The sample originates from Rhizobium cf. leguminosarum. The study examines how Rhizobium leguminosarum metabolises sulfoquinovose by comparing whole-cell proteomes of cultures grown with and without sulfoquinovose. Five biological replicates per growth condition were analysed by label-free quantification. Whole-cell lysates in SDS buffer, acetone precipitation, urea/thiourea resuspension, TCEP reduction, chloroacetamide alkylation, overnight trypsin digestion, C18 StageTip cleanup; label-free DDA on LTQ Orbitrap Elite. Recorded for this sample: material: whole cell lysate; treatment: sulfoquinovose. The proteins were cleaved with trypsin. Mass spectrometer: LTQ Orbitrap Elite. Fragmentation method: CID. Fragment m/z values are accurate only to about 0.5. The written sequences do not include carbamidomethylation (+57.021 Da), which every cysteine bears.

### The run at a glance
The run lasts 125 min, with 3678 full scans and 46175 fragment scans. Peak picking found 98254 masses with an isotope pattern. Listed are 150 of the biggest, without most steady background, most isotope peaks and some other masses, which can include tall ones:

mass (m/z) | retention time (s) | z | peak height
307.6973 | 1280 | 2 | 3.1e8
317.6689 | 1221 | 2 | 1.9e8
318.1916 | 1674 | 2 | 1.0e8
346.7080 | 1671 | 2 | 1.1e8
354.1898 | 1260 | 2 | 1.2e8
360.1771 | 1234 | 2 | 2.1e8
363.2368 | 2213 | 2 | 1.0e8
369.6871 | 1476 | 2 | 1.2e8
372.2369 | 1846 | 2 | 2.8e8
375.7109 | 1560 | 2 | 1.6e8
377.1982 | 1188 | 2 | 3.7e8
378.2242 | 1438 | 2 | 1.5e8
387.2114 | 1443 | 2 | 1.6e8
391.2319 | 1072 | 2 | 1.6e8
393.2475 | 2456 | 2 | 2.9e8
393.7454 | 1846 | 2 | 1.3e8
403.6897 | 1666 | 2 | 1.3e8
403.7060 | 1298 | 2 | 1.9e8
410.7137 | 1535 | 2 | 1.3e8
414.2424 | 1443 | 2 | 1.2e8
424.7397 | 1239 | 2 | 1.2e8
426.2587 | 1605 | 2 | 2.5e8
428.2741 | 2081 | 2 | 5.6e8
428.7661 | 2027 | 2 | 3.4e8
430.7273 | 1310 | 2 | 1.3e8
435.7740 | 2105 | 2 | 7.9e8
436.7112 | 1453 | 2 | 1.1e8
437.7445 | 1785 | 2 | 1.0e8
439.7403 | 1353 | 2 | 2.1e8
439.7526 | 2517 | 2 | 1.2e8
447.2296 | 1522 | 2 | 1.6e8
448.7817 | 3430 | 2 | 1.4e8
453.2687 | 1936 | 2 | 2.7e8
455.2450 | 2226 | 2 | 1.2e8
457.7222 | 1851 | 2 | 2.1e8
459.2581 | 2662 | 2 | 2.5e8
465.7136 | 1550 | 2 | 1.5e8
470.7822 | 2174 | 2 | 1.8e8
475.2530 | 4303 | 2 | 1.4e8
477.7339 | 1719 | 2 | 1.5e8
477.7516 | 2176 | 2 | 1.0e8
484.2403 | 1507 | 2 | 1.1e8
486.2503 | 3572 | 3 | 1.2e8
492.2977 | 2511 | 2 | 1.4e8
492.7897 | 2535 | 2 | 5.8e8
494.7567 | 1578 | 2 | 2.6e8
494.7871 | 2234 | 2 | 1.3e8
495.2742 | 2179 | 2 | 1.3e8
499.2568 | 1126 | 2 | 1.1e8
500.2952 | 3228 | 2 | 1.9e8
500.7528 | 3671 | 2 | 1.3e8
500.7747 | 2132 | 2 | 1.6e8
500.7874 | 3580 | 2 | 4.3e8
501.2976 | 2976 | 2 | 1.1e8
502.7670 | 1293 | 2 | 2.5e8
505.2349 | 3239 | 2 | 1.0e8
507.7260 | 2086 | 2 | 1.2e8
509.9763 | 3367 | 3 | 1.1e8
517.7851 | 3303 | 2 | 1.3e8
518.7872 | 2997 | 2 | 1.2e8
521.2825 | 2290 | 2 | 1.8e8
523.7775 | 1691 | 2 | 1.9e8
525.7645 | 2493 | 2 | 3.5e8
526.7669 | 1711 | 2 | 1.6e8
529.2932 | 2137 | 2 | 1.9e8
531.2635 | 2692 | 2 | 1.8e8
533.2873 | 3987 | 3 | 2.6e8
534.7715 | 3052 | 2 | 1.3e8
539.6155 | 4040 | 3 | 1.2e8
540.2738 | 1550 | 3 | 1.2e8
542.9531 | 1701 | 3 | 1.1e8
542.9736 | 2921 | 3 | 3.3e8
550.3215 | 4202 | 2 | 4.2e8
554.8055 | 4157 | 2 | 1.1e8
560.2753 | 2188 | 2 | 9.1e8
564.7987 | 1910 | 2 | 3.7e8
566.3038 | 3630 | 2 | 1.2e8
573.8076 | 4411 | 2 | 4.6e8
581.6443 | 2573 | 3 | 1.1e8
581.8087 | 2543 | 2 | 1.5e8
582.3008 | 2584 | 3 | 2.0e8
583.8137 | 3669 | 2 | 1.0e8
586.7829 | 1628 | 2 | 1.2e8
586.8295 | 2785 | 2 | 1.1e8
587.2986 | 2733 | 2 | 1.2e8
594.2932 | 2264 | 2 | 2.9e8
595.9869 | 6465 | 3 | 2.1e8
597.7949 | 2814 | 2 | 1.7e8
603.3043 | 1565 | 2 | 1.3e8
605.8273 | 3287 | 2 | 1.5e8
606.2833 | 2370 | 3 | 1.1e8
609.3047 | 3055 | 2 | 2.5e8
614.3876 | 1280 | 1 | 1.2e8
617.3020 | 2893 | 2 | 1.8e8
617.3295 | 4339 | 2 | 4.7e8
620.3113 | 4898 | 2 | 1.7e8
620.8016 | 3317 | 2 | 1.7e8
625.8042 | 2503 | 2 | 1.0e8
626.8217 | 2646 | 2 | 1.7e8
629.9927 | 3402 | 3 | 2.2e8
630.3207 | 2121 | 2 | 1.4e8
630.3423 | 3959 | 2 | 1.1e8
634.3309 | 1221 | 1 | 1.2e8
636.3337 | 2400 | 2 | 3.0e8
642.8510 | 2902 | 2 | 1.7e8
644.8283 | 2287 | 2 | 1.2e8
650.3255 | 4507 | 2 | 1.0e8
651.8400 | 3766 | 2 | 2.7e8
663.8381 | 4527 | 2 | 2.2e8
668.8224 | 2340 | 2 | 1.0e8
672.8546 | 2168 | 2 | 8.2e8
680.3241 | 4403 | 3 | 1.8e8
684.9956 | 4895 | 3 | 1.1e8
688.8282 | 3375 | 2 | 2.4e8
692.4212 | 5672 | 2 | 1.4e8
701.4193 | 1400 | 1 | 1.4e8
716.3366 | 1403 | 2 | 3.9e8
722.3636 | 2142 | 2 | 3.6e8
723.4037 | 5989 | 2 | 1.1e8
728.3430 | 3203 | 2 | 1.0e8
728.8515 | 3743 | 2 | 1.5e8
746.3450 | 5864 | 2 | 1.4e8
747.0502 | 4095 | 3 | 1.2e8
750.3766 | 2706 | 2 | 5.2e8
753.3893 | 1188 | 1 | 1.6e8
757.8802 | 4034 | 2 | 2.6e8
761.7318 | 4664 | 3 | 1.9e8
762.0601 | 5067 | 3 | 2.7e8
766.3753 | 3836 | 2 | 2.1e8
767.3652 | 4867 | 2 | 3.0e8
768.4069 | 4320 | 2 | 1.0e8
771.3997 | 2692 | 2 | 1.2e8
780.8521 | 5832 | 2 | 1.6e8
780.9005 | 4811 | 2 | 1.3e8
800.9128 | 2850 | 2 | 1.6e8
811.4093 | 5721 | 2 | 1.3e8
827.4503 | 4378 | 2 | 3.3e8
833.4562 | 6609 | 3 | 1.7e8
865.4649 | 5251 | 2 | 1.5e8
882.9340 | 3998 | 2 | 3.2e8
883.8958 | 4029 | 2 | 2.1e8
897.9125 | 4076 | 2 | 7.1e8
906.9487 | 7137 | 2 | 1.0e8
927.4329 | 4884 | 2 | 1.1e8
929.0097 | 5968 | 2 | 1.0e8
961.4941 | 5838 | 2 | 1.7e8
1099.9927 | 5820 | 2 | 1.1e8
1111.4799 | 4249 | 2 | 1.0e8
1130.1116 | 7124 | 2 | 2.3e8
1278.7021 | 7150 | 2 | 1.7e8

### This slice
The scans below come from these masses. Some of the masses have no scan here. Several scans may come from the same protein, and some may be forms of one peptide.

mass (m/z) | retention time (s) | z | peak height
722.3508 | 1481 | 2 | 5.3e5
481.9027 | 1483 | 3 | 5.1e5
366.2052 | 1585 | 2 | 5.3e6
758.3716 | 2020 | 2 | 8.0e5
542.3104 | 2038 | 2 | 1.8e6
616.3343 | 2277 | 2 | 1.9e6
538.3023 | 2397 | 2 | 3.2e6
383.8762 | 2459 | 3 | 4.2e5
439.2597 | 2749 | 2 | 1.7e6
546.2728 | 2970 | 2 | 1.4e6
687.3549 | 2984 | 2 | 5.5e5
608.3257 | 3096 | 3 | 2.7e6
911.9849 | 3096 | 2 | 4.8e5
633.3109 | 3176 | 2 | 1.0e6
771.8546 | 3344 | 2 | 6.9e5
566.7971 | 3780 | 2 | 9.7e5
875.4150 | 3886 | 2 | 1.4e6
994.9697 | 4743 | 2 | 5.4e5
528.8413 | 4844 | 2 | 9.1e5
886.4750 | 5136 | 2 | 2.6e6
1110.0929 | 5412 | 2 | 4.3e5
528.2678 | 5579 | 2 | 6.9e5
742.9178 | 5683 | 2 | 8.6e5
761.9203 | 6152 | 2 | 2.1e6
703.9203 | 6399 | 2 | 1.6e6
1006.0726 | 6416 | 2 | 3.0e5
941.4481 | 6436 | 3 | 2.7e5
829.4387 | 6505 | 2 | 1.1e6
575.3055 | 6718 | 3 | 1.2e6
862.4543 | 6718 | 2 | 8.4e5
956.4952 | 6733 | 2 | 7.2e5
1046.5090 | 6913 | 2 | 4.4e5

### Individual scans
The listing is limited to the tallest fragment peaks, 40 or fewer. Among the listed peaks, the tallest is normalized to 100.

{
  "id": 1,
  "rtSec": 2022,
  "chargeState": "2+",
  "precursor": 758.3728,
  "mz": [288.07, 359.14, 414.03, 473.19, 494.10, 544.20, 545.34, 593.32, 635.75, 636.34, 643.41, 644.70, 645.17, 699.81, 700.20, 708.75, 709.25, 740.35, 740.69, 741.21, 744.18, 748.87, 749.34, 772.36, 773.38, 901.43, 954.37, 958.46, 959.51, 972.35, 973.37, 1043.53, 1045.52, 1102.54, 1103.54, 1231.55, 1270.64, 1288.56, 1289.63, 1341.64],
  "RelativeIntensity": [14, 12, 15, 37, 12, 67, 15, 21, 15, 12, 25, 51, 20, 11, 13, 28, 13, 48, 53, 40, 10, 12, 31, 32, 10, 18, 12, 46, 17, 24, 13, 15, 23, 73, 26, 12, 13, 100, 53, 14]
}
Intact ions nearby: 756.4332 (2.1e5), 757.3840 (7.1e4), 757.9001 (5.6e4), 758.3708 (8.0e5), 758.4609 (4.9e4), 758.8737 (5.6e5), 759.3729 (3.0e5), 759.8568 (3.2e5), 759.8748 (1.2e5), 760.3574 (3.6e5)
Interpretation: VQGEGSGEEVANAIR
Match probability: 99%
What each peak is:
ion	m/z
y2	288.07
y3	359.14
y4	473.19
y5	544.20
y6	643.41
y7	772.36
y8	901.43
y9	958.46
y10	1045.52
y11	1102.54
y12	1231.55
y13	1288.56
y13 2+	644.70
y14 2+	708.75
b4	414.03
b8	744.18
b10	972.35
b11	1043.53
b14	1341.64
y13-H2O	1270.64
y13-H2O 2+	635.75
y14-H2O 2+	699.81
b10-H2O	954.37
precursor-H2O 2+	749.34
y5 13C	545.34
y7 13C	773.38
y9 13C	959.51
b10 13C	973.37
y11 13C	1103.54
y13 13C	1289.63

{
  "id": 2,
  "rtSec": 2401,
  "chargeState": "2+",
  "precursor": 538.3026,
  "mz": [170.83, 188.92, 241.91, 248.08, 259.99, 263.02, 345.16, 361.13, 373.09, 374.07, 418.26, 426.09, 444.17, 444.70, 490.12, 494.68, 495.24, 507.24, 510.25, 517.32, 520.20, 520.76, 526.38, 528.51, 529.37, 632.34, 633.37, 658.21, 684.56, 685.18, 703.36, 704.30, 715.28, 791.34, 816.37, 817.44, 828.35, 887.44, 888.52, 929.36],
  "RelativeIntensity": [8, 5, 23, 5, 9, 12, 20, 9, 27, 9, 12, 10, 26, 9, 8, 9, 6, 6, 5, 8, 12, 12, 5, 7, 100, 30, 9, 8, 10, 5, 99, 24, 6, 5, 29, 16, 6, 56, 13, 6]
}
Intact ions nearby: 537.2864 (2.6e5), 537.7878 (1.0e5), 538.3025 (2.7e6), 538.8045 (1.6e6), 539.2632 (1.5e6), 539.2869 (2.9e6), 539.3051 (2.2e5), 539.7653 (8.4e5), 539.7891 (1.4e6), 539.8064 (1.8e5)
Interpretation: STAIADVGLTK
Match probability: 99%
What each peak is:
ion	m/z
y2	248.08
y3	361.13
y4	418.26
y5	517.32
y6	632.34
y7	703.36
y8	816.37
y9	887.44
y9 2+	444.70
y10 2+	494.68
b2	188.92
b3	259.99
b4	373.09
b5	444.17
b7	658.21
b8	715.28
b9	828.35
b10	929.36
y7-H2O	685.18
b3-H2O	241.91
b5-H2O	426.09
a4	345.16
precursor-H2O 2+	529.37
b4 13C	374.07
y6 13C	633.37
y7 13C	704.30
y8 13C	817.44
y9 13C	888.52

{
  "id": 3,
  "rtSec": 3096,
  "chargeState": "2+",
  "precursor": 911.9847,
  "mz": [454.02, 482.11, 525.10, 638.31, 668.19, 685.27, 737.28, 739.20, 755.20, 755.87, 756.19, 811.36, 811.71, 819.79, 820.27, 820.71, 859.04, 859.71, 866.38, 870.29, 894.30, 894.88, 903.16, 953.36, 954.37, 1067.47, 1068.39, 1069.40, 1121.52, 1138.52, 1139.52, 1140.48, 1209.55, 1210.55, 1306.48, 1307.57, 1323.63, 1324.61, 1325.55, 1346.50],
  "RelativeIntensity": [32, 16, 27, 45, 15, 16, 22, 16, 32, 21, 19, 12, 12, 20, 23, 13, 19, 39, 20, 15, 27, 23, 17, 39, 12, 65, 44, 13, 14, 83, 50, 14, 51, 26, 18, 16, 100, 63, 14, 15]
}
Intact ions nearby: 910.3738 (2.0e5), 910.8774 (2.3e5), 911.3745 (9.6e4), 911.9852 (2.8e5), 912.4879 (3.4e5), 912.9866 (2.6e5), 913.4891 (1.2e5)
Interpretation: ALESVNAANSEVLAGIHK
Match probability: 99%
What each peak is:
ion	m/z
y4	454.02
y5	525.10
y6	638.31
y7	737.28
y8	866.38
y9	953.36
y10	1067.47
y11	1138.52
y12	1209.55
y13	1323.63
y15 2+	755.20
y16 2+	819.79
b7	685.27
b9	870.29
y11-NH3	1121.52
y13-NH3	1306.48
b5-H2O	482.11
b7-NH3	668.19
b8-NH3	739.20
precursor-H2O 2+	903.16
y9 13C	954.37
y10 13C	1068.39
y11 13C	1139.52
y12 13C	1210.55
y13-NH3 13C	1307.57
y13 13C	1324.61

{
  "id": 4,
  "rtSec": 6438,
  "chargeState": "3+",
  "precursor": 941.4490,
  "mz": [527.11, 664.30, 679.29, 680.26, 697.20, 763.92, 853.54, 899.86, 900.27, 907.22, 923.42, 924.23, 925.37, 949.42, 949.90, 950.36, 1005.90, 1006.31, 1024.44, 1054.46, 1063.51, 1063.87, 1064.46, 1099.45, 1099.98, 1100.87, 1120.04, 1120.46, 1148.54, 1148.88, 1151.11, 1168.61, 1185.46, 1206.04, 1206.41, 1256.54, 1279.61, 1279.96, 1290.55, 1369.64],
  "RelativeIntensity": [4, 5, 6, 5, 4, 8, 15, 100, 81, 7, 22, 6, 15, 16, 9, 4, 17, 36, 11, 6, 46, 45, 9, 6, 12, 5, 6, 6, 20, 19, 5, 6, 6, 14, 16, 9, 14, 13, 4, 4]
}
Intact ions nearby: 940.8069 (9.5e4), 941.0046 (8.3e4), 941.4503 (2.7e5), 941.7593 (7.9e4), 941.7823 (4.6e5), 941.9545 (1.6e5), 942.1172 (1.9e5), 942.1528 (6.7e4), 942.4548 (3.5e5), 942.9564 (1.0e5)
Interpretation: TYFDGLDLVPGNLELMEFEHETPR
Match probability: 90%
What each peak is:
ion	m/z
y15 2+	899.86
y16 2+	949.42
y17 2+	1006.31
y18 2+	1063.51
y19 2+	1120.46
y20 2+	1148.54
y21 2+	1206.41
y22 2+	1279.61
y22 3+	853.54
b4	527.11
b6	697.20
b8	925.37
b9	1024.44
b6-H2O	679.29

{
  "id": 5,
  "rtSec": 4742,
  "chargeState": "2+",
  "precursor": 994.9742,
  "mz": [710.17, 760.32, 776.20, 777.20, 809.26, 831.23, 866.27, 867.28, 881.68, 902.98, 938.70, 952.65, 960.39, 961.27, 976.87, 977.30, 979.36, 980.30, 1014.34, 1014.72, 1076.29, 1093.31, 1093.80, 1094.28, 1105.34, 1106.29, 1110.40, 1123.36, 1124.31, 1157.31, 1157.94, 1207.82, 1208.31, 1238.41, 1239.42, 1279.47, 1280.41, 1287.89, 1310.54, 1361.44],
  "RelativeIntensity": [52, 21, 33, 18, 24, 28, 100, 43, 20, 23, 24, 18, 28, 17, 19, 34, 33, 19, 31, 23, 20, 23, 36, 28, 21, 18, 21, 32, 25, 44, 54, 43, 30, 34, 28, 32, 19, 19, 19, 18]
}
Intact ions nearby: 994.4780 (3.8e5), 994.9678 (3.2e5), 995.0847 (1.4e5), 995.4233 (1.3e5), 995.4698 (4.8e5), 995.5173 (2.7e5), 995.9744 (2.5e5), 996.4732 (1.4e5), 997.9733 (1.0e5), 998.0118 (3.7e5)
Interpretation: TFSSGEAAQMIGVSDGYLR
Match probability: 90%
What each peak is:
ion	m/z
y6	710.17
y7	809.26
y8	866.27
y9	979.36
y10	1110.40
y11	1238.41
b11	1123.36
b13	1279.47
b11-H2O	1105.34
y8 13C	867.28
y9 13C	980.30
b11-H2O 13C	1106.29
b11 13C	1124.31
y11 13C	1239.42
b13 13C	1280.41

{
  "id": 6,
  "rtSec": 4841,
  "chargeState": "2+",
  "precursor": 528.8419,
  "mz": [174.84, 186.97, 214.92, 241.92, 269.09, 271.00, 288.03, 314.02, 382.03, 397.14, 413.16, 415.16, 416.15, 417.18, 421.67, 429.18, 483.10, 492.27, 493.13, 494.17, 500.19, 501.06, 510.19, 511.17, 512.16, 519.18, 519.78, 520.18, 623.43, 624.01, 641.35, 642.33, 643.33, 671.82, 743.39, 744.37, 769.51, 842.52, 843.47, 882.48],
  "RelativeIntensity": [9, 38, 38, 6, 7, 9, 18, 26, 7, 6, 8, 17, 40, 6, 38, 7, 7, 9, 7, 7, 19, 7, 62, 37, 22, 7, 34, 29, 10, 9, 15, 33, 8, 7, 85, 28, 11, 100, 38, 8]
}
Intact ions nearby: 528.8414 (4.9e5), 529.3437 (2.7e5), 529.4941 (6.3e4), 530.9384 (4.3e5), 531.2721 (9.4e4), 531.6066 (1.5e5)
Interpretation: TLVTLLQLR
Match probability: 99%
What each peak is:
ion	m/z
y1	174.84
y2	288.03
y3	416.15
y5	642.33
y6	743.39
y7	842.52
y7 2+	421.67
b2	214.92
b3	314.02
b4	415.16
b6	641.35
b7	769.51
b8	882.48
y2-NH3	271.00
b4-H2O	397.14
b5-H2O	510.19
b6-H2O	623.43
a2	186.97
a5	500.19
precursor-H2O 2+	519.78
y3 13C	417.18
y5 13C	643.33
y6 13C	744.37
y7 13C	843.47

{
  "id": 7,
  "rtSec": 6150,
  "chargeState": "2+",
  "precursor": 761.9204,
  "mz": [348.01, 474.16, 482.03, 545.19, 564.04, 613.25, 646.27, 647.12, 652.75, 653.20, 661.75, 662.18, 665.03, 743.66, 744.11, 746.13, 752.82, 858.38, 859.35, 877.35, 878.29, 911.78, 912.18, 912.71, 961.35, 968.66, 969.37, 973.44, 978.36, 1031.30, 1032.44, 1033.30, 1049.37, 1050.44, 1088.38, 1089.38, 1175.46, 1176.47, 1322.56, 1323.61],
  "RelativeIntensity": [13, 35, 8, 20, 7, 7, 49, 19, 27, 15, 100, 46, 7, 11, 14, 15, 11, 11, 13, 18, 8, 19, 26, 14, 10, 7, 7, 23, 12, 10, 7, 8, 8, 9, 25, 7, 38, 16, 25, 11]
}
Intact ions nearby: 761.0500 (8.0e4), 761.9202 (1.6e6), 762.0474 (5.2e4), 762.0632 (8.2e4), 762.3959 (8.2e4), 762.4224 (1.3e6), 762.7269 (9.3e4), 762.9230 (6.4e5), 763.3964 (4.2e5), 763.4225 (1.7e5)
Interpretation: SLFSDDVLTATILK
Match probability: 99%
What each peak is:
ion	m/z
y4	474.16
y5	545.19
y6	646.27
y8	858.38
y9	973.44
y10	1088.38
y11	1175.46
y12	1322.56
y12 2+	661.75
b3	348.01
b6	665.03
b8	877.35
b9	978.36
b10	1049.37
y12-H2O 2+	652.75
b7-H2O	746.13
b8-H2O	859.35
b10-H2O	1031.30
precursor-H2O 2+	752.82
b8 13C	878.29
b10-H2O 13C	1032.44
y10 13C	1089.38
y11 13C	1176.47
y12 13C	1323.61

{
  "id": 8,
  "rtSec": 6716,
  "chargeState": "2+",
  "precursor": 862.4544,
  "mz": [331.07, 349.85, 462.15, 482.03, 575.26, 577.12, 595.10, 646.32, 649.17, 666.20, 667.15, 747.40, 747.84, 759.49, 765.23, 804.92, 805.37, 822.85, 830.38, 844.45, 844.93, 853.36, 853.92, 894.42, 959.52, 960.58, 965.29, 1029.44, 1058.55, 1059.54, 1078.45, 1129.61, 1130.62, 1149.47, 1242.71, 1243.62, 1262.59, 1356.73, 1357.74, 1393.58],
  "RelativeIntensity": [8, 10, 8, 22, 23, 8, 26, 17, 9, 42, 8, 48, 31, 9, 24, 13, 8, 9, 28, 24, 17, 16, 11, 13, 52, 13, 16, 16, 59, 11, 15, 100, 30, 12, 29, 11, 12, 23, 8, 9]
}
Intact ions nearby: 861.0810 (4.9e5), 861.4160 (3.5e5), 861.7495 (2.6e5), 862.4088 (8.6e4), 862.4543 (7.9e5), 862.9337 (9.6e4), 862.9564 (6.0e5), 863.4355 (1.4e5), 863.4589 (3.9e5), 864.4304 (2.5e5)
Interpretation: DDHNLAVEALALMLAK
Match probability: 99%
What each peak is:
ion	m/z
y3	331.07
y4	462.15
y5	575.26
y6	646.32
y7	759.49
y8	830.38
y9	959.52
y10	1058.55
y11	1129.61
y12	1242.71
y13	1356.73
y14 2+	747.40
y15 2+	804.92
b4	482.03
b5	595.10
b6	666.20
b7	765.23
b8	894.42
b9	965.29
b10	1078.45
b11	1149.47
b12	1262.59
b13	1393.58
b5-H2O	577.12
b6-NH3	649.17
precursor-H2O 2+	853.36
b6 13C	667.15
y9 13C	960.58
y10 13C	1059.54
y11 13C	1130.62
y12 13C	1243.62
y13 13C	1357.74

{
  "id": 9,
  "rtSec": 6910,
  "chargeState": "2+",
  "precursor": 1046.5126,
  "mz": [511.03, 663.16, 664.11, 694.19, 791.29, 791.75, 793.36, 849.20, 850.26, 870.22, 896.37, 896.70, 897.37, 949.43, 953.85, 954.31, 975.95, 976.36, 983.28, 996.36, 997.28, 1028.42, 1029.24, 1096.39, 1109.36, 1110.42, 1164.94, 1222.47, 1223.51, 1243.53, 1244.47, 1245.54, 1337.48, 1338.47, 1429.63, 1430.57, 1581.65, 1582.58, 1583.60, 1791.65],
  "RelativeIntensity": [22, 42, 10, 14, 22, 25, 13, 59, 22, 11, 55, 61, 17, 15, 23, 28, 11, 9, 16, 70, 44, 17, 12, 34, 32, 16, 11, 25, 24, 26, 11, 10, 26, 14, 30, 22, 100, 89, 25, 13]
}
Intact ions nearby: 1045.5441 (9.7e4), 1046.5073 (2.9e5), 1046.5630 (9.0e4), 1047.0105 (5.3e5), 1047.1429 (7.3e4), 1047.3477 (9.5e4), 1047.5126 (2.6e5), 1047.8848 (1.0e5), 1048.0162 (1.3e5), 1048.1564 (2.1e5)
Interpretation: GQDPLPFDLLFWNADSTR
Match probability: 99%
What each peak is:
ion	m/z
y6	663.16
y7	849.20
y8	996.36
y9	1109.36
y10	1222.47
y11	1337.48
y13	1581.65
y13 2+	791.75
y15	1791.65
y15 2+	896.70
y16 2+	954.31
b5	511.03
b8	870.22
b9	983.28
b10	1096.39
b11	1243.53
b12	1429.63
y6 13C	664.11
y7 13C	850.26
y8 13C	997.28
y9 13C	1110.42
b11 13C	1244.47
y11 13C	1338.47
b12 13C	1430.57
y13 13C	1582.58

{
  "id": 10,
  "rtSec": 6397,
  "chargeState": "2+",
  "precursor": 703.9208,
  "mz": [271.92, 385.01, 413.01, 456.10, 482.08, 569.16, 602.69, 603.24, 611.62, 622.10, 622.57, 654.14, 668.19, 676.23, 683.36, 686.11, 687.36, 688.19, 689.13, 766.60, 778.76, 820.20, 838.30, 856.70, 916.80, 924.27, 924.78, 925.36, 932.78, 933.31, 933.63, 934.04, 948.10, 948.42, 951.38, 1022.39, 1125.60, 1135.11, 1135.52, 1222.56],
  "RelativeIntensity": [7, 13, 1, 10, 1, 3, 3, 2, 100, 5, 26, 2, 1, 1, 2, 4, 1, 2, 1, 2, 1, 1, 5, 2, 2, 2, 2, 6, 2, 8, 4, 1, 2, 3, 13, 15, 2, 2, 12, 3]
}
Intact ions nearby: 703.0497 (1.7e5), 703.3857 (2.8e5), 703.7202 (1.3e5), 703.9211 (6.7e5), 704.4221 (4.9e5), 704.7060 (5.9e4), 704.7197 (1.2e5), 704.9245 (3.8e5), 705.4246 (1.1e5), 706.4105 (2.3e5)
Interpretation: ALPSLDQLLALPR
Match probability: 50%
Close rivals: ALPSIDQLLALPR - 50%
The I/L forms fit the peaks equally well.
What each peak is under the best match:
ion	m/z
y2	271.92
y3	385.01
y4	456.10
y5	569.16
y8	925.36
y11	1222.56
y11 2+	611.62
b5	482.08
b8	838.30
b9	951.38
b10	1022.39
b11	1135.52
y11-H2O 2+	602.69
b9-H2O	933.31

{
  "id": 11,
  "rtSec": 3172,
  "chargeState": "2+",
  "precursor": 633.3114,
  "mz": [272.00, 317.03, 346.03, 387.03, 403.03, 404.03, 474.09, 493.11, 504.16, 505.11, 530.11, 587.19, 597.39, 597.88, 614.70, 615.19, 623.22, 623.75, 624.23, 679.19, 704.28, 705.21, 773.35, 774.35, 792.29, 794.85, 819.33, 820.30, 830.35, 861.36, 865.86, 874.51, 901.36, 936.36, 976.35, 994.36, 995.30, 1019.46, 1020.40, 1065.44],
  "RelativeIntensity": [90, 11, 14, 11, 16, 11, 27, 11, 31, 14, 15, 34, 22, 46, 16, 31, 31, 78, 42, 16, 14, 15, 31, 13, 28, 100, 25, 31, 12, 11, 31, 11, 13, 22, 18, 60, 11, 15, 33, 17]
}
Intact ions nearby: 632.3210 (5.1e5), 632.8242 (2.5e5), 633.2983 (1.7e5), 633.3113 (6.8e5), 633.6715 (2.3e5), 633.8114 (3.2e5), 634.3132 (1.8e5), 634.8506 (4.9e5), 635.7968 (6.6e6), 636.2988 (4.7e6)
Interpretation: VTEYWISDPR
Match probability: 99%
What each peak is:
ion	m/z
y2	272.00
y3	387.03
y4	474.09
y5	587.19
y6	773.35
y7	936.36
y8	1065.44
b4	493.11
b5	679.19
b6	792.29
b8	994.36
b7-H2O	861.36
b8-H2O	976.35
precursor-H2O 2+	624.23
y6 13C	774.35
b8 13C	995.30

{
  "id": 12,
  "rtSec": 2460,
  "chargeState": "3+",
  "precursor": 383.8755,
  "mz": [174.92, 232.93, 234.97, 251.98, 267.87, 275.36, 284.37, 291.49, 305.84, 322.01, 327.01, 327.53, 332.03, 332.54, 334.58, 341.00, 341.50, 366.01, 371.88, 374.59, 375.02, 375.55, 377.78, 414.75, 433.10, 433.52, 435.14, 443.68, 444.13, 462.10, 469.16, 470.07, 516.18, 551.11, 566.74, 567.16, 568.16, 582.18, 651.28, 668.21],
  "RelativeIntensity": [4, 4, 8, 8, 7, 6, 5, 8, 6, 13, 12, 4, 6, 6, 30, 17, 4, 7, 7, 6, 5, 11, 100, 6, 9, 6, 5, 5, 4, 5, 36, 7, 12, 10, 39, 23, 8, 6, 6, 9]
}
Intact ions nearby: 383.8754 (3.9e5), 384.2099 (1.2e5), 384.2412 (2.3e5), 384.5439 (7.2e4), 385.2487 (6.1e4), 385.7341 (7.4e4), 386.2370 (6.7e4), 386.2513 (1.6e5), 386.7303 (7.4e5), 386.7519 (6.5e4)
Interpretation: QRPGELFFR
Match probability: 98%
What each peak is:
ion	m/z
y1	174.92
y2	322.01
y3	469.16
y4	582.18
y4 2+	291.49
y7 2+	433.10
b6 2+	341.00
b7 2+	414.75
y6-H2O 2+	375.55
precursor-H2O 3+	377.78
y3 13C	470.07

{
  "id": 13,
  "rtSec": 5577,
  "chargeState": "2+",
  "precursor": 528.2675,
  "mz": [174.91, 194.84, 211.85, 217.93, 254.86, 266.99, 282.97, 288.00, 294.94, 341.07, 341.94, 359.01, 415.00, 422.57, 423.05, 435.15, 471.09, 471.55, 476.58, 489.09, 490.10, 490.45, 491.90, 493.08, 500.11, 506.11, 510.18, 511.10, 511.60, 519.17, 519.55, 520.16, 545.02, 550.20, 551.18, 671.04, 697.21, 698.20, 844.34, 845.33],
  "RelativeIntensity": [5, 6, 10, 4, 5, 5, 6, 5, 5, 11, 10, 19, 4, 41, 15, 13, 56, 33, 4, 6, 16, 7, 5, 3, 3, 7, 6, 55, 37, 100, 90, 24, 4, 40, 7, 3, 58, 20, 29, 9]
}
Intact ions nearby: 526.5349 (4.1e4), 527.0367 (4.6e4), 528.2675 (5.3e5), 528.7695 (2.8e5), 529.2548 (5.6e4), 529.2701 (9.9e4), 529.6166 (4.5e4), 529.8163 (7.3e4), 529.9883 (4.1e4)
Interpretation: NPFFDFLR
Match probability: 99%
What each peak is:
ion	m/z
y1	174.91
y2	288.00
y3	435.15
y4	550.20
y5	697.21
y6	844.34
y6 2+	422.57
y7 2+	471.09
b2	211.85
b3	359.01
b4	506.11
b2-NH3	194.84
b3-H2O	341.07
b4-NH3	489.09
precursor-H2O 2+	519.17
y4 13C	551.18
y5 13C	698.20
y6 13C	845.33

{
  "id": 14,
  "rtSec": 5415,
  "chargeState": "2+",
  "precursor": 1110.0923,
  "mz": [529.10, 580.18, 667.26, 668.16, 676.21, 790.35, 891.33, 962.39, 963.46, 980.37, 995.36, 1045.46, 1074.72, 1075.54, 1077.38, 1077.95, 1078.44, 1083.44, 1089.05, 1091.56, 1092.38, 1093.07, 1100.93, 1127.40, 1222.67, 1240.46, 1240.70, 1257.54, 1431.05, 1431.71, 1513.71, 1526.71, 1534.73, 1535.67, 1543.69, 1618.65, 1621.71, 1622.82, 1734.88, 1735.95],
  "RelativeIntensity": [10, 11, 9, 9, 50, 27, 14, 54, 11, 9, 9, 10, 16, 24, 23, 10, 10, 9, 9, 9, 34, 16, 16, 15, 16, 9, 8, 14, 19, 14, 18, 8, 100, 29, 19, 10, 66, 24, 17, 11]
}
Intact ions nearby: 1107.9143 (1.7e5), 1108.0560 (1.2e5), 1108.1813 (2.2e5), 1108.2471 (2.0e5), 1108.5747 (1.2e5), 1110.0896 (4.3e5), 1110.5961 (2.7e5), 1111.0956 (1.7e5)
Interpretation: QITAALSPTNFIATNPQLYR
Match probability: 90%
What each peak is:
ion	m/z
y5	676.21
y6	790.35
y7	891.33
y8	962.39
y9	1075.54
y10	1222.67
y13	1534.73
y14	1621.71
y15	1734.88
b12	1257.54
b15	1543.69
b6-H2O	580.18
b7-H2O	667.26
b10-NH3	980.37
b11-NH3	1127.40
b12-NH3	1240.46
b15-NH3	1526.71
precursor-H2O 2+	1100.93
y8 13C	963.46
y13 13C	1535.67
y14 13C	1622.82
y15 13C	1735.95

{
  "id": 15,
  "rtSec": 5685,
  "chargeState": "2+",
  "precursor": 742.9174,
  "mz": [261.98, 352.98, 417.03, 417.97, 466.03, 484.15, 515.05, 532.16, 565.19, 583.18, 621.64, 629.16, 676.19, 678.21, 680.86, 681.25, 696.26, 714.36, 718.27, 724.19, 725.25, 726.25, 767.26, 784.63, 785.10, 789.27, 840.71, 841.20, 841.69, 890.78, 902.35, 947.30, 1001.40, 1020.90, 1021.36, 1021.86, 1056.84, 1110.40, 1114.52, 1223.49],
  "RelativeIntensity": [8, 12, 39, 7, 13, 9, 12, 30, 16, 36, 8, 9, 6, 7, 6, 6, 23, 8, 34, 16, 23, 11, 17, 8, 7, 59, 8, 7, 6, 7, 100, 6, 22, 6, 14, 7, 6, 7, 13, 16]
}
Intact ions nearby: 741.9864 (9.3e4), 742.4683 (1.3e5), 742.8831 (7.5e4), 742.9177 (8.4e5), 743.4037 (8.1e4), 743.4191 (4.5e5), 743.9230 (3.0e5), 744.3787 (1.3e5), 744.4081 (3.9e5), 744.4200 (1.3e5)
Interpretation: ELQLVLADDLISR
Match probability: 99%
What each peak is:
ion	m/z
y2	261.98
y6	718.27
y7	789.27
y8	902.35
y9	1001.40
y10	1114.52
y11 2+	621.64
b4	484.15
b5	583.18
b6	696.26
b7	767.26
b10	1110.40
b11	1223.49
b3-H2O	352.98
b4-H2O	466.03
b5-H2O	565.19

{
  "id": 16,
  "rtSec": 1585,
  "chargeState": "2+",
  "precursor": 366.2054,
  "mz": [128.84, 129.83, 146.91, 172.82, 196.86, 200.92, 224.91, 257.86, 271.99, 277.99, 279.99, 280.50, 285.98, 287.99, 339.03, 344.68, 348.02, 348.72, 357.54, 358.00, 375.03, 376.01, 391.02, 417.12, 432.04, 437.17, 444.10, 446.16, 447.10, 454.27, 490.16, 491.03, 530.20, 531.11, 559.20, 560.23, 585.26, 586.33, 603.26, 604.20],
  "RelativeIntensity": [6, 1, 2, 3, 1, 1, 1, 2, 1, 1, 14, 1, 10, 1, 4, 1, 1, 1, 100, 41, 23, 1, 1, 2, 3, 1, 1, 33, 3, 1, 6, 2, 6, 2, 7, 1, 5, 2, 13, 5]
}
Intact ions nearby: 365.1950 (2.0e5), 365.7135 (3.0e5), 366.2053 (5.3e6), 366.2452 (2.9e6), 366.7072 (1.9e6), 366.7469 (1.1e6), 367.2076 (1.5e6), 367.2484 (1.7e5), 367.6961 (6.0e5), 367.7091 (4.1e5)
Interpretation: GDIASLR
Match probability: 50%
What each peak is:
ion	m/z
y3	375.03
y4	446.16
y5	559.20
y5 2+	279.99
b2	172.82
b3	285.98
b4-H2O	339.03
precursor-H2O 2+	357.54
y3 13C	376.01
y4 13C	447.10
y5 13C	560.23

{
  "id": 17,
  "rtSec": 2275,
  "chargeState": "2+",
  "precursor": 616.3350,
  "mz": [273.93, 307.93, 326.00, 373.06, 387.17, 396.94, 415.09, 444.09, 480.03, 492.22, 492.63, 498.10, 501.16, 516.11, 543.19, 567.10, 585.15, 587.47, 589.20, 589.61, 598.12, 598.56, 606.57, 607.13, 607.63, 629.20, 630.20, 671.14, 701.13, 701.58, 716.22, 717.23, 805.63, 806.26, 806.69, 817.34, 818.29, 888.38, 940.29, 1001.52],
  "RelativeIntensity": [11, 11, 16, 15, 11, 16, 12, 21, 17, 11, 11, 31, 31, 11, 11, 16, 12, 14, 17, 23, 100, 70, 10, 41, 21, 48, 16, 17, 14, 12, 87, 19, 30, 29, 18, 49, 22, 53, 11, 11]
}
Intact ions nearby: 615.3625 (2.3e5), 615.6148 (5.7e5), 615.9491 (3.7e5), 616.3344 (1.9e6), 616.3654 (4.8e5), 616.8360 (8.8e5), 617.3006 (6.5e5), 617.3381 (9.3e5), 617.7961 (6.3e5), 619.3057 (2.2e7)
Interpretation: ETIATSGANLVR
Match probability: 99%
What each peak is:
ion	m/z
y2	273.93
y3	387.17
y4	501.16
y6	629.20
y7	716.22
y8	817.34
y9	888.38
y10	1001.52
b4	415.09
b5	516.11
b3-H2O	326.00
b5-H2O	498.10
b6-H2O	585.15
b10-H2O	940.29
precursor-H2O 2+	607.13
y6 13C	630.20
y7 13C	717.23
y8 13C	818.29

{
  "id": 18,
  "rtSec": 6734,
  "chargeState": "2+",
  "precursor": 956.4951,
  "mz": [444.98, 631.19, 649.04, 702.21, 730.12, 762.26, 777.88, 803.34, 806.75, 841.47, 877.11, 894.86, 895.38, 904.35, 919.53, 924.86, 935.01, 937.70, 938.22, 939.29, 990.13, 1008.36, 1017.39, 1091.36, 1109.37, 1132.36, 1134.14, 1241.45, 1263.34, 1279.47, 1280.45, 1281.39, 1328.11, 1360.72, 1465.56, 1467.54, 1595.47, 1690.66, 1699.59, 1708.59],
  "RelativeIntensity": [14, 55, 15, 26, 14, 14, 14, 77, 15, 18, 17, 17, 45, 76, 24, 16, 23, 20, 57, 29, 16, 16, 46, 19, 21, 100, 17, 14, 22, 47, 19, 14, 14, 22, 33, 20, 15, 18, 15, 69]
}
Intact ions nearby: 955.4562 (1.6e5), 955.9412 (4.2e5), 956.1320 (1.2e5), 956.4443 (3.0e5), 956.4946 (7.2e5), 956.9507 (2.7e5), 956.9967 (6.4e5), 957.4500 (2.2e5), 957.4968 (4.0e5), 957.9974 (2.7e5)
Interpretation: VLSFDAFDLTTAWQLGK
Match probability: 99%
What each peak is:
ion	m/z
y4	444.98
y5	631.19
y6	702.21
y7	803.34
y8	904.35
y9	1017.39
y10	1132.36
y11	1279.47
y13	1465.56
y14 2+	806.75
y15	1699.59
b8	895.38
b9	1008.36
b10	1109.37
b13	1467.54
b15	1708.59
y15-H2O 2+	841.47
b7-H2O	762.26
b10-H2O	1091.36
b15-H2O	1690.66
y11 13C	1280.45

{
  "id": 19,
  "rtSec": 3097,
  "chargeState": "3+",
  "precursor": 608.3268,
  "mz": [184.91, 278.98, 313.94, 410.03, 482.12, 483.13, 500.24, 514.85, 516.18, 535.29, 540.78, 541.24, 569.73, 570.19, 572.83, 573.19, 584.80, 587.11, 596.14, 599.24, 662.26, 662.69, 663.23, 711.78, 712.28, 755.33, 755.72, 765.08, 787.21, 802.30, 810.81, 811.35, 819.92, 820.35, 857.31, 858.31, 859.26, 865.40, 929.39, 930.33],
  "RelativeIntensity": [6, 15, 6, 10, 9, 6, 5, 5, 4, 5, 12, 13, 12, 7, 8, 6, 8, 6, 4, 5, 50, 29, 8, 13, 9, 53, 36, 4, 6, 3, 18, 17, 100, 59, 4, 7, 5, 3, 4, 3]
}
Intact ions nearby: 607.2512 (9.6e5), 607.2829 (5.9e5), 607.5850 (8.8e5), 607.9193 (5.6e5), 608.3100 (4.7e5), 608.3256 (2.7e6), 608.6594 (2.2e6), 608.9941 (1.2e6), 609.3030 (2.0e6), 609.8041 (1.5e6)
Interpretation: ALESVNAANSEVLAGIHK
Match probability: 90%
What each peak is:
ion	m/z
y11 2+	569.73
y13 2+	662.26
y14 2+	711.78
y15 2+	755.33
y16 2+	819.92
b5	500.24
b5-H2O	482.12
y16-H2O 2+ or y16-NH3 2+	811.35

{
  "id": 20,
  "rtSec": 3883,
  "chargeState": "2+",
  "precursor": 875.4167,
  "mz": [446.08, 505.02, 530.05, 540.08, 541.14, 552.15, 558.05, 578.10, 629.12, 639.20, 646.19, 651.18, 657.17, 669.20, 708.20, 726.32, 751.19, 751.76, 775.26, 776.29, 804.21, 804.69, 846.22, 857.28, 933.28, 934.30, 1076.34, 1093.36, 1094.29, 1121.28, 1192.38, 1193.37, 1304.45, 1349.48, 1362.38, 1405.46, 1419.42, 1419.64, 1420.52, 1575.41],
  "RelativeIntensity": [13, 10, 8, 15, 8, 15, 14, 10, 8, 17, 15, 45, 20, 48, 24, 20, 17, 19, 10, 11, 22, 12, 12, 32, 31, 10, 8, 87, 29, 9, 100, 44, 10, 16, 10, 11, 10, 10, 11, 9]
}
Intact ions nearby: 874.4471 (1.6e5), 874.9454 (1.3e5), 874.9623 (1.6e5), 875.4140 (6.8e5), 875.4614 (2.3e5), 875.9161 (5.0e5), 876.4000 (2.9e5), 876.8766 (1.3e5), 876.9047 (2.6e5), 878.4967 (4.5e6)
Interpretation: AAGMGGIVCSAEEATAVR
Match probability: 99%
What each peak is:
ion	m/z
y4	446.08
y6	646.19
y7	775.26
y8	846.22
y9	933.28
y10	1093.36
y11	1192.38
y13	1362.38
y14	1419.42
y16 2+	804.21
b7	558.05
b8	657.17
b14	1304.45
b15	1405.46
b17	1575.41
b7-H2O	540.08
b8-H2O	639.20
a7	530.05
y6-NH3 or a8	629.12
y10-NH3 or a12	1076.34
y9 13C	934.30
y10 13C	1094.29
y11 13C	1193.37

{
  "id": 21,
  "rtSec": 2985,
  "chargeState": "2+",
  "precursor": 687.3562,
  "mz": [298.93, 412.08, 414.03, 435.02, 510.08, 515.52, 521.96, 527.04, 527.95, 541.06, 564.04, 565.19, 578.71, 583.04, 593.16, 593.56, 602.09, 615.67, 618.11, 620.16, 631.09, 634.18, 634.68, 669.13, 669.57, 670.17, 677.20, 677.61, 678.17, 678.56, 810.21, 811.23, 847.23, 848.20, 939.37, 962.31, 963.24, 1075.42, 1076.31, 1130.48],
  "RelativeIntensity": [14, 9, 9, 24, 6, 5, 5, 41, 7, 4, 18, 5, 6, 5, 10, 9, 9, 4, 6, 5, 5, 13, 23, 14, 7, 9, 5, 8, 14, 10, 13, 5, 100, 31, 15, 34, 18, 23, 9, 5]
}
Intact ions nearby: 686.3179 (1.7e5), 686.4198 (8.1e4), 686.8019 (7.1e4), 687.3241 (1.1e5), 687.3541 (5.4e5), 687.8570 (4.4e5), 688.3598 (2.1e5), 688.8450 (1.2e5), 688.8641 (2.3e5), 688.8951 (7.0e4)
Interpretation: LGQIDPSVEPYR
Match probability: 99%
What each peak is:
ion	m/z
y3	435.02
y4	564.04
y7	847.23
y8	962.31
y9	1075.42
y10 2+	602.09
y11 2+	631.09
b3	298.93
b4	412.08
b5	527.04
b8	810.21
b9	939.37
y10-H2O 2+	593.16
b5-NH3	510.08
precursor-H2O 2+	678.17
b5 13C	527.95
y4 13C	565.19
b8 13C	811.23
y7 13C	848.20
y8 13C	963.24
y9 13C	1076.31

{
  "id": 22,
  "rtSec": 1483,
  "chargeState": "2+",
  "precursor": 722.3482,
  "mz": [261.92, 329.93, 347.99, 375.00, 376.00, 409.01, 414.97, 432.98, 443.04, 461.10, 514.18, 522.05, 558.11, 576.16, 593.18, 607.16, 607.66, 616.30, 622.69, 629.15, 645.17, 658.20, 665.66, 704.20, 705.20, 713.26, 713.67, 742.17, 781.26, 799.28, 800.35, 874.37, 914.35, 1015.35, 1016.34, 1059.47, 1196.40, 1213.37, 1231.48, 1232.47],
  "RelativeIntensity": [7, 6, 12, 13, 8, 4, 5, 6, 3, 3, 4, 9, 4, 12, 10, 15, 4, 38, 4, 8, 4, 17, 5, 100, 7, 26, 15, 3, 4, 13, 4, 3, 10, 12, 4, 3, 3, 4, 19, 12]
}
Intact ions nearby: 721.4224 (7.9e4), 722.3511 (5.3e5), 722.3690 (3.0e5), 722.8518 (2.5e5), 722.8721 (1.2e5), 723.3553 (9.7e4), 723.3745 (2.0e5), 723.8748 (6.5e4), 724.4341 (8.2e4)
Interpretation: LVSETDGLDEHTK
Match probability: 99%
What each peak is:
ion	m/z
y4	514.18
y5	629.15
y6	742.17
y7	799.28
y8	914.35
y9	1015.35
y11	1231.48
y11 2+	616.30
y12 2+	665.66
b6	645.17
b10	1059.47
b11	1196.40
y7-H2O	781.26
y11-H2O	1213.37
y11-H2O 2+	607.16
precursor-H2O 2+	713.26
y7 13C	800.35
y9 13C	1016.34
y11 13C	1232.47

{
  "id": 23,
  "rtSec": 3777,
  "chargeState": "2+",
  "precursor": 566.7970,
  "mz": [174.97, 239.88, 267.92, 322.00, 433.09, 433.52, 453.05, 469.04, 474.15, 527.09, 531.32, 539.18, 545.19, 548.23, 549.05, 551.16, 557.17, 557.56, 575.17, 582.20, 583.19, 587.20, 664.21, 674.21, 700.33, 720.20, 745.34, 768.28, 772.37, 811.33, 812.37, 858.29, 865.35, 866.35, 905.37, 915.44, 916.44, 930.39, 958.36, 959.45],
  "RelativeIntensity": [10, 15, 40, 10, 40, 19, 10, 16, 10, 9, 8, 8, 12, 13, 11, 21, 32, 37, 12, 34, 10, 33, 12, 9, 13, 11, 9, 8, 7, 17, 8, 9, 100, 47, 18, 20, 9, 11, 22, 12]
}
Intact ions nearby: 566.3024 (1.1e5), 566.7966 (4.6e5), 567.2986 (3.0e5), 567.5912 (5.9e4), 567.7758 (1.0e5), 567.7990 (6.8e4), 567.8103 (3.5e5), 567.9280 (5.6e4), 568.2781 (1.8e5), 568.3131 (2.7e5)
Compared with scan 12, this peptide measures about 17.03 Da lighter. Shared peaks include that scan's y1, y2, y3, y4 and y7 2+.
Interpretation: (-17.03)-QRPGELFFR
Match probability: 98%
What each peak is:
ion	m/z
y1	174.97
y2	322.00
y3	469.04
y4	582.20
y6	768.28
y7	865.35
y7 2+	433.09
b2	267.92
b5	551.16
b6	664.21
b7	811.33
b8	958.36
a8	930.39
precursor-H2O 2+	557.56
y4 13C	583.19
b7 13C	812.37
y7 13C	866.35
b8 13C	959.45

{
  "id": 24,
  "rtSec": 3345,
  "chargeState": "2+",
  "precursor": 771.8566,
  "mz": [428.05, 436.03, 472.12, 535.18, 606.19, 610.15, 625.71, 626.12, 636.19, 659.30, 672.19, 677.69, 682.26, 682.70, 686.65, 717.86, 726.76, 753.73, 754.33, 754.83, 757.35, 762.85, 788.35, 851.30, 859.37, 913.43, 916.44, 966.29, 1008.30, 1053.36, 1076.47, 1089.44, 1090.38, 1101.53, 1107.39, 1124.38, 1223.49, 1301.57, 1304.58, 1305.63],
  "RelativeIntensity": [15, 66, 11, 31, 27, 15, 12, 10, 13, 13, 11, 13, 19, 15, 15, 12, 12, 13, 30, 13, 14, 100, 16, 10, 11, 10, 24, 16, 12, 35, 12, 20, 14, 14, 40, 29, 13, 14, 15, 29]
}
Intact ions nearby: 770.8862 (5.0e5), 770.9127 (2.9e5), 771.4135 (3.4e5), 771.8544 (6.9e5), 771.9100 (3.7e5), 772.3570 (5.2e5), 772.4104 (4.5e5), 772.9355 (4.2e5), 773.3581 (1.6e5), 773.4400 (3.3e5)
Interpretation: GLTFASDNMAVTCR
Match probability: 99%
What each peak is:
ion	m/z
y3	436.03
y4	535.18
y5	606.19
y7	851.30
y8	966.29
y9	1053.36
y10	1124.38
y11 2+	636.19
y12 2+	686.65
b10	1008.30
b11	1107.39
b5-H2O	472.12
b8-H2O	788.35
b11-H2O	1089.44
precursor-H2O 2+	762.85

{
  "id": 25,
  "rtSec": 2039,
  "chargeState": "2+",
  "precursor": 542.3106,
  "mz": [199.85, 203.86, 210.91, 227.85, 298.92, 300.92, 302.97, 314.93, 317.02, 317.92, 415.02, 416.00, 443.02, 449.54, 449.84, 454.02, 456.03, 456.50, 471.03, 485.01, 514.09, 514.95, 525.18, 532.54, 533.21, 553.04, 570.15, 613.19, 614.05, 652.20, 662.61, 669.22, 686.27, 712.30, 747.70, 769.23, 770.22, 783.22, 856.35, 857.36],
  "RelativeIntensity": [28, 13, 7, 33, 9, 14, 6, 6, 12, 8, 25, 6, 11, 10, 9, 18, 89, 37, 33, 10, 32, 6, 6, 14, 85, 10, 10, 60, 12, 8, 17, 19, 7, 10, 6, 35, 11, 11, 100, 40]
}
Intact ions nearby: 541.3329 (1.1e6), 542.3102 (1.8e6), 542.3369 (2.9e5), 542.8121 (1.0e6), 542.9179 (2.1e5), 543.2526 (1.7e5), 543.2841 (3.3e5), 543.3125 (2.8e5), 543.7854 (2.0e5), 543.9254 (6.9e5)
Interpretation: NLSGVVVNPGK
Match probability: 99%
What each peak is:
ion	m/z
y2	203.86
y3	300.92
y4	415.02
y5	514.09
y6	613.19
y7	712.30
y8	769.23
y9	856.35
y10 2+	485.01
b2	227.85
b3	314.93
b5	471.03
b6	570.15
b7	669.22
b8	783.22
b2-NH3	210.91
b5-NH3	454.02
b6-NH3	553.04
b7-NH3	652.20
a2	199.85
a5	443.02
precursor-H2O 2+	533.21
y4 13C	416.00
y5 13C	514.95
y6 13C	614.05
y8 13C	770.22
y9 13C	857.36

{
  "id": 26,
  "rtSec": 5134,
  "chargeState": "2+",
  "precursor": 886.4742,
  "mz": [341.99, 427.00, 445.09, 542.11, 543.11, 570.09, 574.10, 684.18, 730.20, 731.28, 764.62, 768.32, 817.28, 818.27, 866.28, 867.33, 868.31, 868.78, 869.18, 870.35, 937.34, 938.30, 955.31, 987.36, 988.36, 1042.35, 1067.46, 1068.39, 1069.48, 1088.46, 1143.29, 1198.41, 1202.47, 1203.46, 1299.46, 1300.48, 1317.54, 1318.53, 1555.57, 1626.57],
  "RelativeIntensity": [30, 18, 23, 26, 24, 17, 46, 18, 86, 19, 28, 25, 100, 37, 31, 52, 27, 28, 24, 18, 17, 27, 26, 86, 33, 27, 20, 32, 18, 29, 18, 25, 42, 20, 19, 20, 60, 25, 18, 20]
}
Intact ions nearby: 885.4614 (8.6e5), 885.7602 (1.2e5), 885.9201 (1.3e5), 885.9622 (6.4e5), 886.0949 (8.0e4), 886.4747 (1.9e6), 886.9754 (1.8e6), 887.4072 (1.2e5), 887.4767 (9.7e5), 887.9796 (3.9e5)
Interpretation: LLDIDNTVASGVENIAK
Match probability: 99%
What each peak is:
ion	m/z
y4	445.09
y5	574.10
y7	730.20
y8	817.28
y10	987.36
y11	1088.46
y12	1202.47
y13	1317.54
b3	341.99
b5	570.09
b6	684.18
b9	955.31
b10	1042.35
b12	1198.41
y13-H2O	1299.46
y13-NH3	1300.48
b7-NH3	768.32
b8-H2O	866.28
b9-H2O	937.34
b9-NH3	938.30
a5	542.11
y4-H2O or a4	427.00
y7 13C	731.28
y8 13C	818.27
y10 13C	988.36
y12 13C	1203.46
y13 13C	1318.53

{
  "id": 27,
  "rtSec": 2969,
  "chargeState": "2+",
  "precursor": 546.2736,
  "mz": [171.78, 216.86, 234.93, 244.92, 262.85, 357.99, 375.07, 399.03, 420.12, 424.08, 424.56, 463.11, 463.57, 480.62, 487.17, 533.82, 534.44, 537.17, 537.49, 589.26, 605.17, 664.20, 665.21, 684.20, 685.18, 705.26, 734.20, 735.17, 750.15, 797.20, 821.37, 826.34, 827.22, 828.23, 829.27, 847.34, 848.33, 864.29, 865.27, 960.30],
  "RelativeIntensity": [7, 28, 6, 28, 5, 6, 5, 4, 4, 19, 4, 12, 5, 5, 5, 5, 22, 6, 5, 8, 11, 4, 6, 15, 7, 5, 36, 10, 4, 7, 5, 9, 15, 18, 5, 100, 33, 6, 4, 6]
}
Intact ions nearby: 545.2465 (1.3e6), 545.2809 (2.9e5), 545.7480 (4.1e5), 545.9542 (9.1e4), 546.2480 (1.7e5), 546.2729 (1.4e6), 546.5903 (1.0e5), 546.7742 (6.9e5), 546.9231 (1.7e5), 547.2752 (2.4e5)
Interpretation: MIIEDDLSR
Match probability: 99%
What each peak is:
ion	m/z
y3	375.07
y5	605.17
y6	734.20
y7	847.34
y7 2+	424.08
y8	960.30
y8 2+	480.62
b2	244.92
b4	487.17
a2	216.86
precursor-H2O 2+	537.17
y6 13C	735.17
y7 13C	848.33

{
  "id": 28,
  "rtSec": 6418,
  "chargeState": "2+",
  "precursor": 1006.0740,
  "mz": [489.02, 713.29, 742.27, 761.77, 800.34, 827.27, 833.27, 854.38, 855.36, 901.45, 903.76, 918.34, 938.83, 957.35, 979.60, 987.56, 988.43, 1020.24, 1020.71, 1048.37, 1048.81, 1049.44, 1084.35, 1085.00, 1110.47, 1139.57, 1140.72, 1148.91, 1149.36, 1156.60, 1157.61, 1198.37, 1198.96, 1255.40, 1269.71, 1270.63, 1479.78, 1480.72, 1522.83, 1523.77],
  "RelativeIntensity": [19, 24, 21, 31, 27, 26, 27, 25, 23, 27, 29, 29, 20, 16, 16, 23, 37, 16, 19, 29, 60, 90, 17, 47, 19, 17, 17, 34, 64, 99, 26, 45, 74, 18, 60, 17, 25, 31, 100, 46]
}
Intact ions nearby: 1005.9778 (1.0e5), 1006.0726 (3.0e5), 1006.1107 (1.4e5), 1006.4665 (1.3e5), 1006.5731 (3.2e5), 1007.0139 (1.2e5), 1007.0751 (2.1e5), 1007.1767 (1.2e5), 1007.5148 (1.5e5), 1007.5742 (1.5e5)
Interpretation: LPFMPGVIGVVTSPTGAVIR
Match probability: 90%
What each peak is:
ion	m/z
y7	713.29
y8	800.34
y9	901.45
y12	1156.60
y13	1269.71
y16	1522.83
y16 2+	761.77
b7	742.27
b11	1110.47
y12-NH3	1139.57
y12 13C	1157.61
y13 13C	1270.63
y16 13C	1523.77

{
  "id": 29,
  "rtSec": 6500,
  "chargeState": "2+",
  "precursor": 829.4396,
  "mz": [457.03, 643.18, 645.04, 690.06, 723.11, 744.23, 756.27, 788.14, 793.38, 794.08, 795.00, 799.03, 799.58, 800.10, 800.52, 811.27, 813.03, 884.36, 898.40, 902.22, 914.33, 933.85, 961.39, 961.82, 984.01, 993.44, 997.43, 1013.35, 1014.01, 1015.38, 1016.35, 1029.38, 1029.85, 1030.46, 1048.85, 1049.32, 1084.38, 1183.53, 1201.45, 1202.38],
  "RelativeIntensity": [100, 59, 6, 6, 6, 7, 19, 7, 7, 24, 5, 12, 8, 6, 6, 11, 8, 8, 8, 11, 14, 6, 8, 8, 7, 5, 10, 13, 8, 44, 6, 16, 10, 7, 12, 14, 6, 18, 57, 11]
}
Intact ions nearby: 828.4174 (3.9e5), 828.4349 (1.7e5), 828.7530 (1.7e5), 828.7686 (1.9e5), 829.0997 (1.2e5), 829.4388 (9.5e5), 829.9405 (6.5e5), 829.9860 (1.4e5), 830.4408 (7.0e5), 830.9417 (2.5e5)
Interpretation: AILSEMVSALWPANR
Match probability: 90%
What each peak is:
ion	m/z
y4	457.03
y5	643.18
y6	756.27
y8	914.33
y9	1013.35
y14 2+	794.08
b6	645.04
b7	744.23
b9	902.22
b10	1015.38
b11	1201.45
b9-H2O	884.36
b10-H2O	997.43
b11-H2O	1183.53
b10 13C	1016.35
b11 13C	1202.38

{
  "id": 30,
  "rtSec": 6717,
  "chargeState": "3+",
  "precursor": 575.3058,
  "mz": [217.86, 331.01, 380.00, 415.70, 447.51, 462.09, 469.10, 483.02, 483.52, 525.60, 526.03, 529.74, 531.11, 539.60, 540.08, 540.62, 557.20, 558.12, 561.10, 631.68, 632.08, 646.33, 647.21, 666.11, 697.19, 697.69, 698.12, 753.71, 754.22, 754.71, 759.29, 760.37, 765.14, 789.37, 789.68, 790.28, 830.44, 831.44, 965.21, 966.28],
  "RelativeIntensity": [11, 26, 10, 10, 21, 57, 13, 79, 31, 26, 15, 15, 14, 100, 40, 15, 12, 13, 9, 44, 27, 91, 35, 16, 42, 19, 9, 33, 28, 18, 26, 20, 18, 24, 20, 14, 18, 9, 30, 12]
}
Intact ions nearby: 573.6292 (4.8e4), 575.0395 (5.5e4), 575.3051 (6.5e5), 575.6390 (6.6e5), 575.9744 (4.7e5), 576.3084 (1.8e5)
The same neutral mass as scan 8, at another charge and at about the same time. Recurring here: that scan's b6, b7, b9, y3, y4, y6, y7 and y8.
Interpretation: DDHNLAVEALALMLAK
Match probability: 99%
What each peak is:
ion	m/z
y2	217.86
y3	331.01
y4	462.09
y6	646.33
y7	759.29
y8	830.44
y8 2+	415.70
y10 2+	529.74
b6	666.11
b7	765.14
b8 2+	447.51
b9	965.21
b9 2+	483.02
b10 2+	539.60
b12 2+	631.68
b13 2+	697.19
b14 2+	753.71
b15 2+	789.37
y5-H2O	557.20
y5-NH3	558.12
y6 13C	647.21
y8 13C	831.44
b9 13C	966.28

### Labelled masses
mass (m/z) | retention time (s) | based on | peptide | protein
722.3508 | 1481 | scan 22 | LVSETDGLDEHTK | phaC
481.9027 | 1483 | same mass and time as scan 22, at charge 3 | LVSETDGLDEHTK | phaC
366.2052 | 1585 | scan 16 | GDIASLR (uncertain) | -
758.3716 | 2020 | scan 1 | VQGEGSGEEVANAIR | xseA
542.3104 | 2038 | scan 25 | NLSGVVVNPGK | CASTOR/POLLUX/SYM8 ion channel conserved domain-containing protein (A0A7Y2RB21)
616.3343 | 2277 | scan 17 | ETIATSGANLVR | phaC
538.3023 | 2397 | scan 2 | STAIADVGLTK | Plasmid partitioning protein RepA (A0A154IBV0)
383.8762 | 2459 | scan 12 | QRPGELFFR | Plasmid partitioning protein RepA (A0A154IBV0)
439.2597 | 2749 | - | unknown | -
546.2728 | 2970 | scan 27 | MIIEDDLSR | UPF0303 protein GR204_31080 (A0A6P0BEU8)
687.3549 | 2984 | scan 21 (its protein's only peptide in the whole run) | LGQIDPSVEPYR | Esterase (A0A179C1H4) (rests on one peptide)
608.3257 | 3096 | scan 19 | ALESVNAANSEVLAGIHK | Plasmid partitioning protein RepA (A0A154IBV0)
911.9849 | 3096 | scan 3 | ALESVNAANSEVLAGIHK | Plasmid partitioning protein RepA (A0A154IBV0)
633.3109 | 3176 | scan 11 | VTEYWISDPR | phaC
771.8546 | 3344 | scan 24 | GLTFASDNMAVTCR | CASTOR/POLLUX/SYM8 ion channel conserved domain-containing protein (A0A7Y2RB21)
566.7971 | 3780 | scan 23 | (-17.03)-QRPGELFFR | Plasmid partitioning protein RepA (A0A154IBV0)
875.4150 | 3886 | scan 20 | AAGMGGIVCSAEEATAVR | pyrF
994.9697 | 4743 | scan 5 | TFSSGEAAQMIGVSDGYLR | Plasmid partitioning protein RepA (A0A154IBV0)
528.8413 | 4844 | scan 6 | TLVTLLQLR | CASTOR/POLLUX/SYM8 ion channel conserved domain-containing protein (A0A7Y2RB21)
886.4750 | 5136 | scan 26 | LLDIDNTVASGVENIAK | pyrF
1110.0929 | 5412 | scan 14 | QITAALSPTNFIATNPQLYR | phaC
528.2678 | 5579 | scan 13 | NPFFDFLR | phaC
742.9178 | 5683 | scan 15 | ELQLVLADDLISR | CASTOR/POLLUX/SYM8 ion channel conserved domain-containing protein (A0A7Y2RB21)
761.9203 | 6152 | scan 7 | SLFSDDVLTATILK | Plasmid partitioning protein RepA (A0A154IBV0)
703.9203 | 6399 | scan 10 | ALPSLDQLLALPR (I or L uncertain) | xseA
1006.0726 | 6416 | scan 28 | LPFMPGVIGVVTSPTGAVIR | a variant or close relative of xseA
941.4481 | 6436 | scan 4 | TYFDGLDLVPGNLELMEFEHETPR | Plasmid partitioning protein RepA (A0A154IBV0)
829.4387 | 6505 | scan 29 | AILSEMVSALWPANR | pyrF
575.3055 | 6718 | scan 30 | DDHNLAVEALALMLAK | UPF0303 protein GR204_31080 (A0A6P0BEU8)
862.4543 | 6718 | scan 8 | DDHNLAVEALALMLAK | UPF0303 protein GR204_31080 (A0A6P0BEU8)
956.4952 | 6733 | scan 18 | VLSFDAFDLTTAWQLGK | UPF0303 protein GR204_31080 (A0A6P0BEU8)
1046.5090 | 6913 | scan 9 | GQDPLPFDLLFWNADSTR | phaC

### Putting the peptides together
- Scans 1, 10 and 28: 3 peptides of Exodeoxyribonuclease 7 large subunit (xseA, B5ZYC6, Rhizobium leguminosarum) or of its close relatives.
- Scans 2, 3, 4, 5, 7, 12, 19 and 23: 6 peptides of Plasmid partitioning protein RepA (A4A59_31880, A0A154IBV0, Rhizobium leguminosarum). These scans cover residues 42-60, 195-218, 224-232, 333-357 and 376-393 of its 398 residues.
- Scans 6, 15, 24 and 25: 4 peptides of CASTOR/POLLUX/SYM8 ion channel conserved domain-containing protein (HLI17_29740, A0A7Y2RB21, Rhizobium laguerreae). These scans cover residues 263-275, 430-443, 482-490 and 604-614 of its 632 residues.
- Scans 8, 18, 27 and 30: 3 peptides of UPF0303 protein GR204_31080 (GR204_31080, A0A6P0BEU8, Rhizobium leguminosarum). These scans cover residues 1-9, 16-32 and 139-154 of its 165 residues.
- Scans 9, 11, 13, 14, 17 and 22: 6 peptides of Class I poly(R)-hydroxyalkanoic acid synthase (phaC, A0A7Y2R3Z1, Rhizobium laguerreae). These scans cover residues 96-105, 160-167, 180-192, 201-232 and 464-481 of its 637 residues.
- Scans 20, 26 and 29: 3 peptides of Orotidine 5'-phosphate decarboxylase (pyrF, A0A7Y2R316, Rhizobium laguerreae). These scans cover residues 64-80, 145-162 and 221-235 of its 235 residues.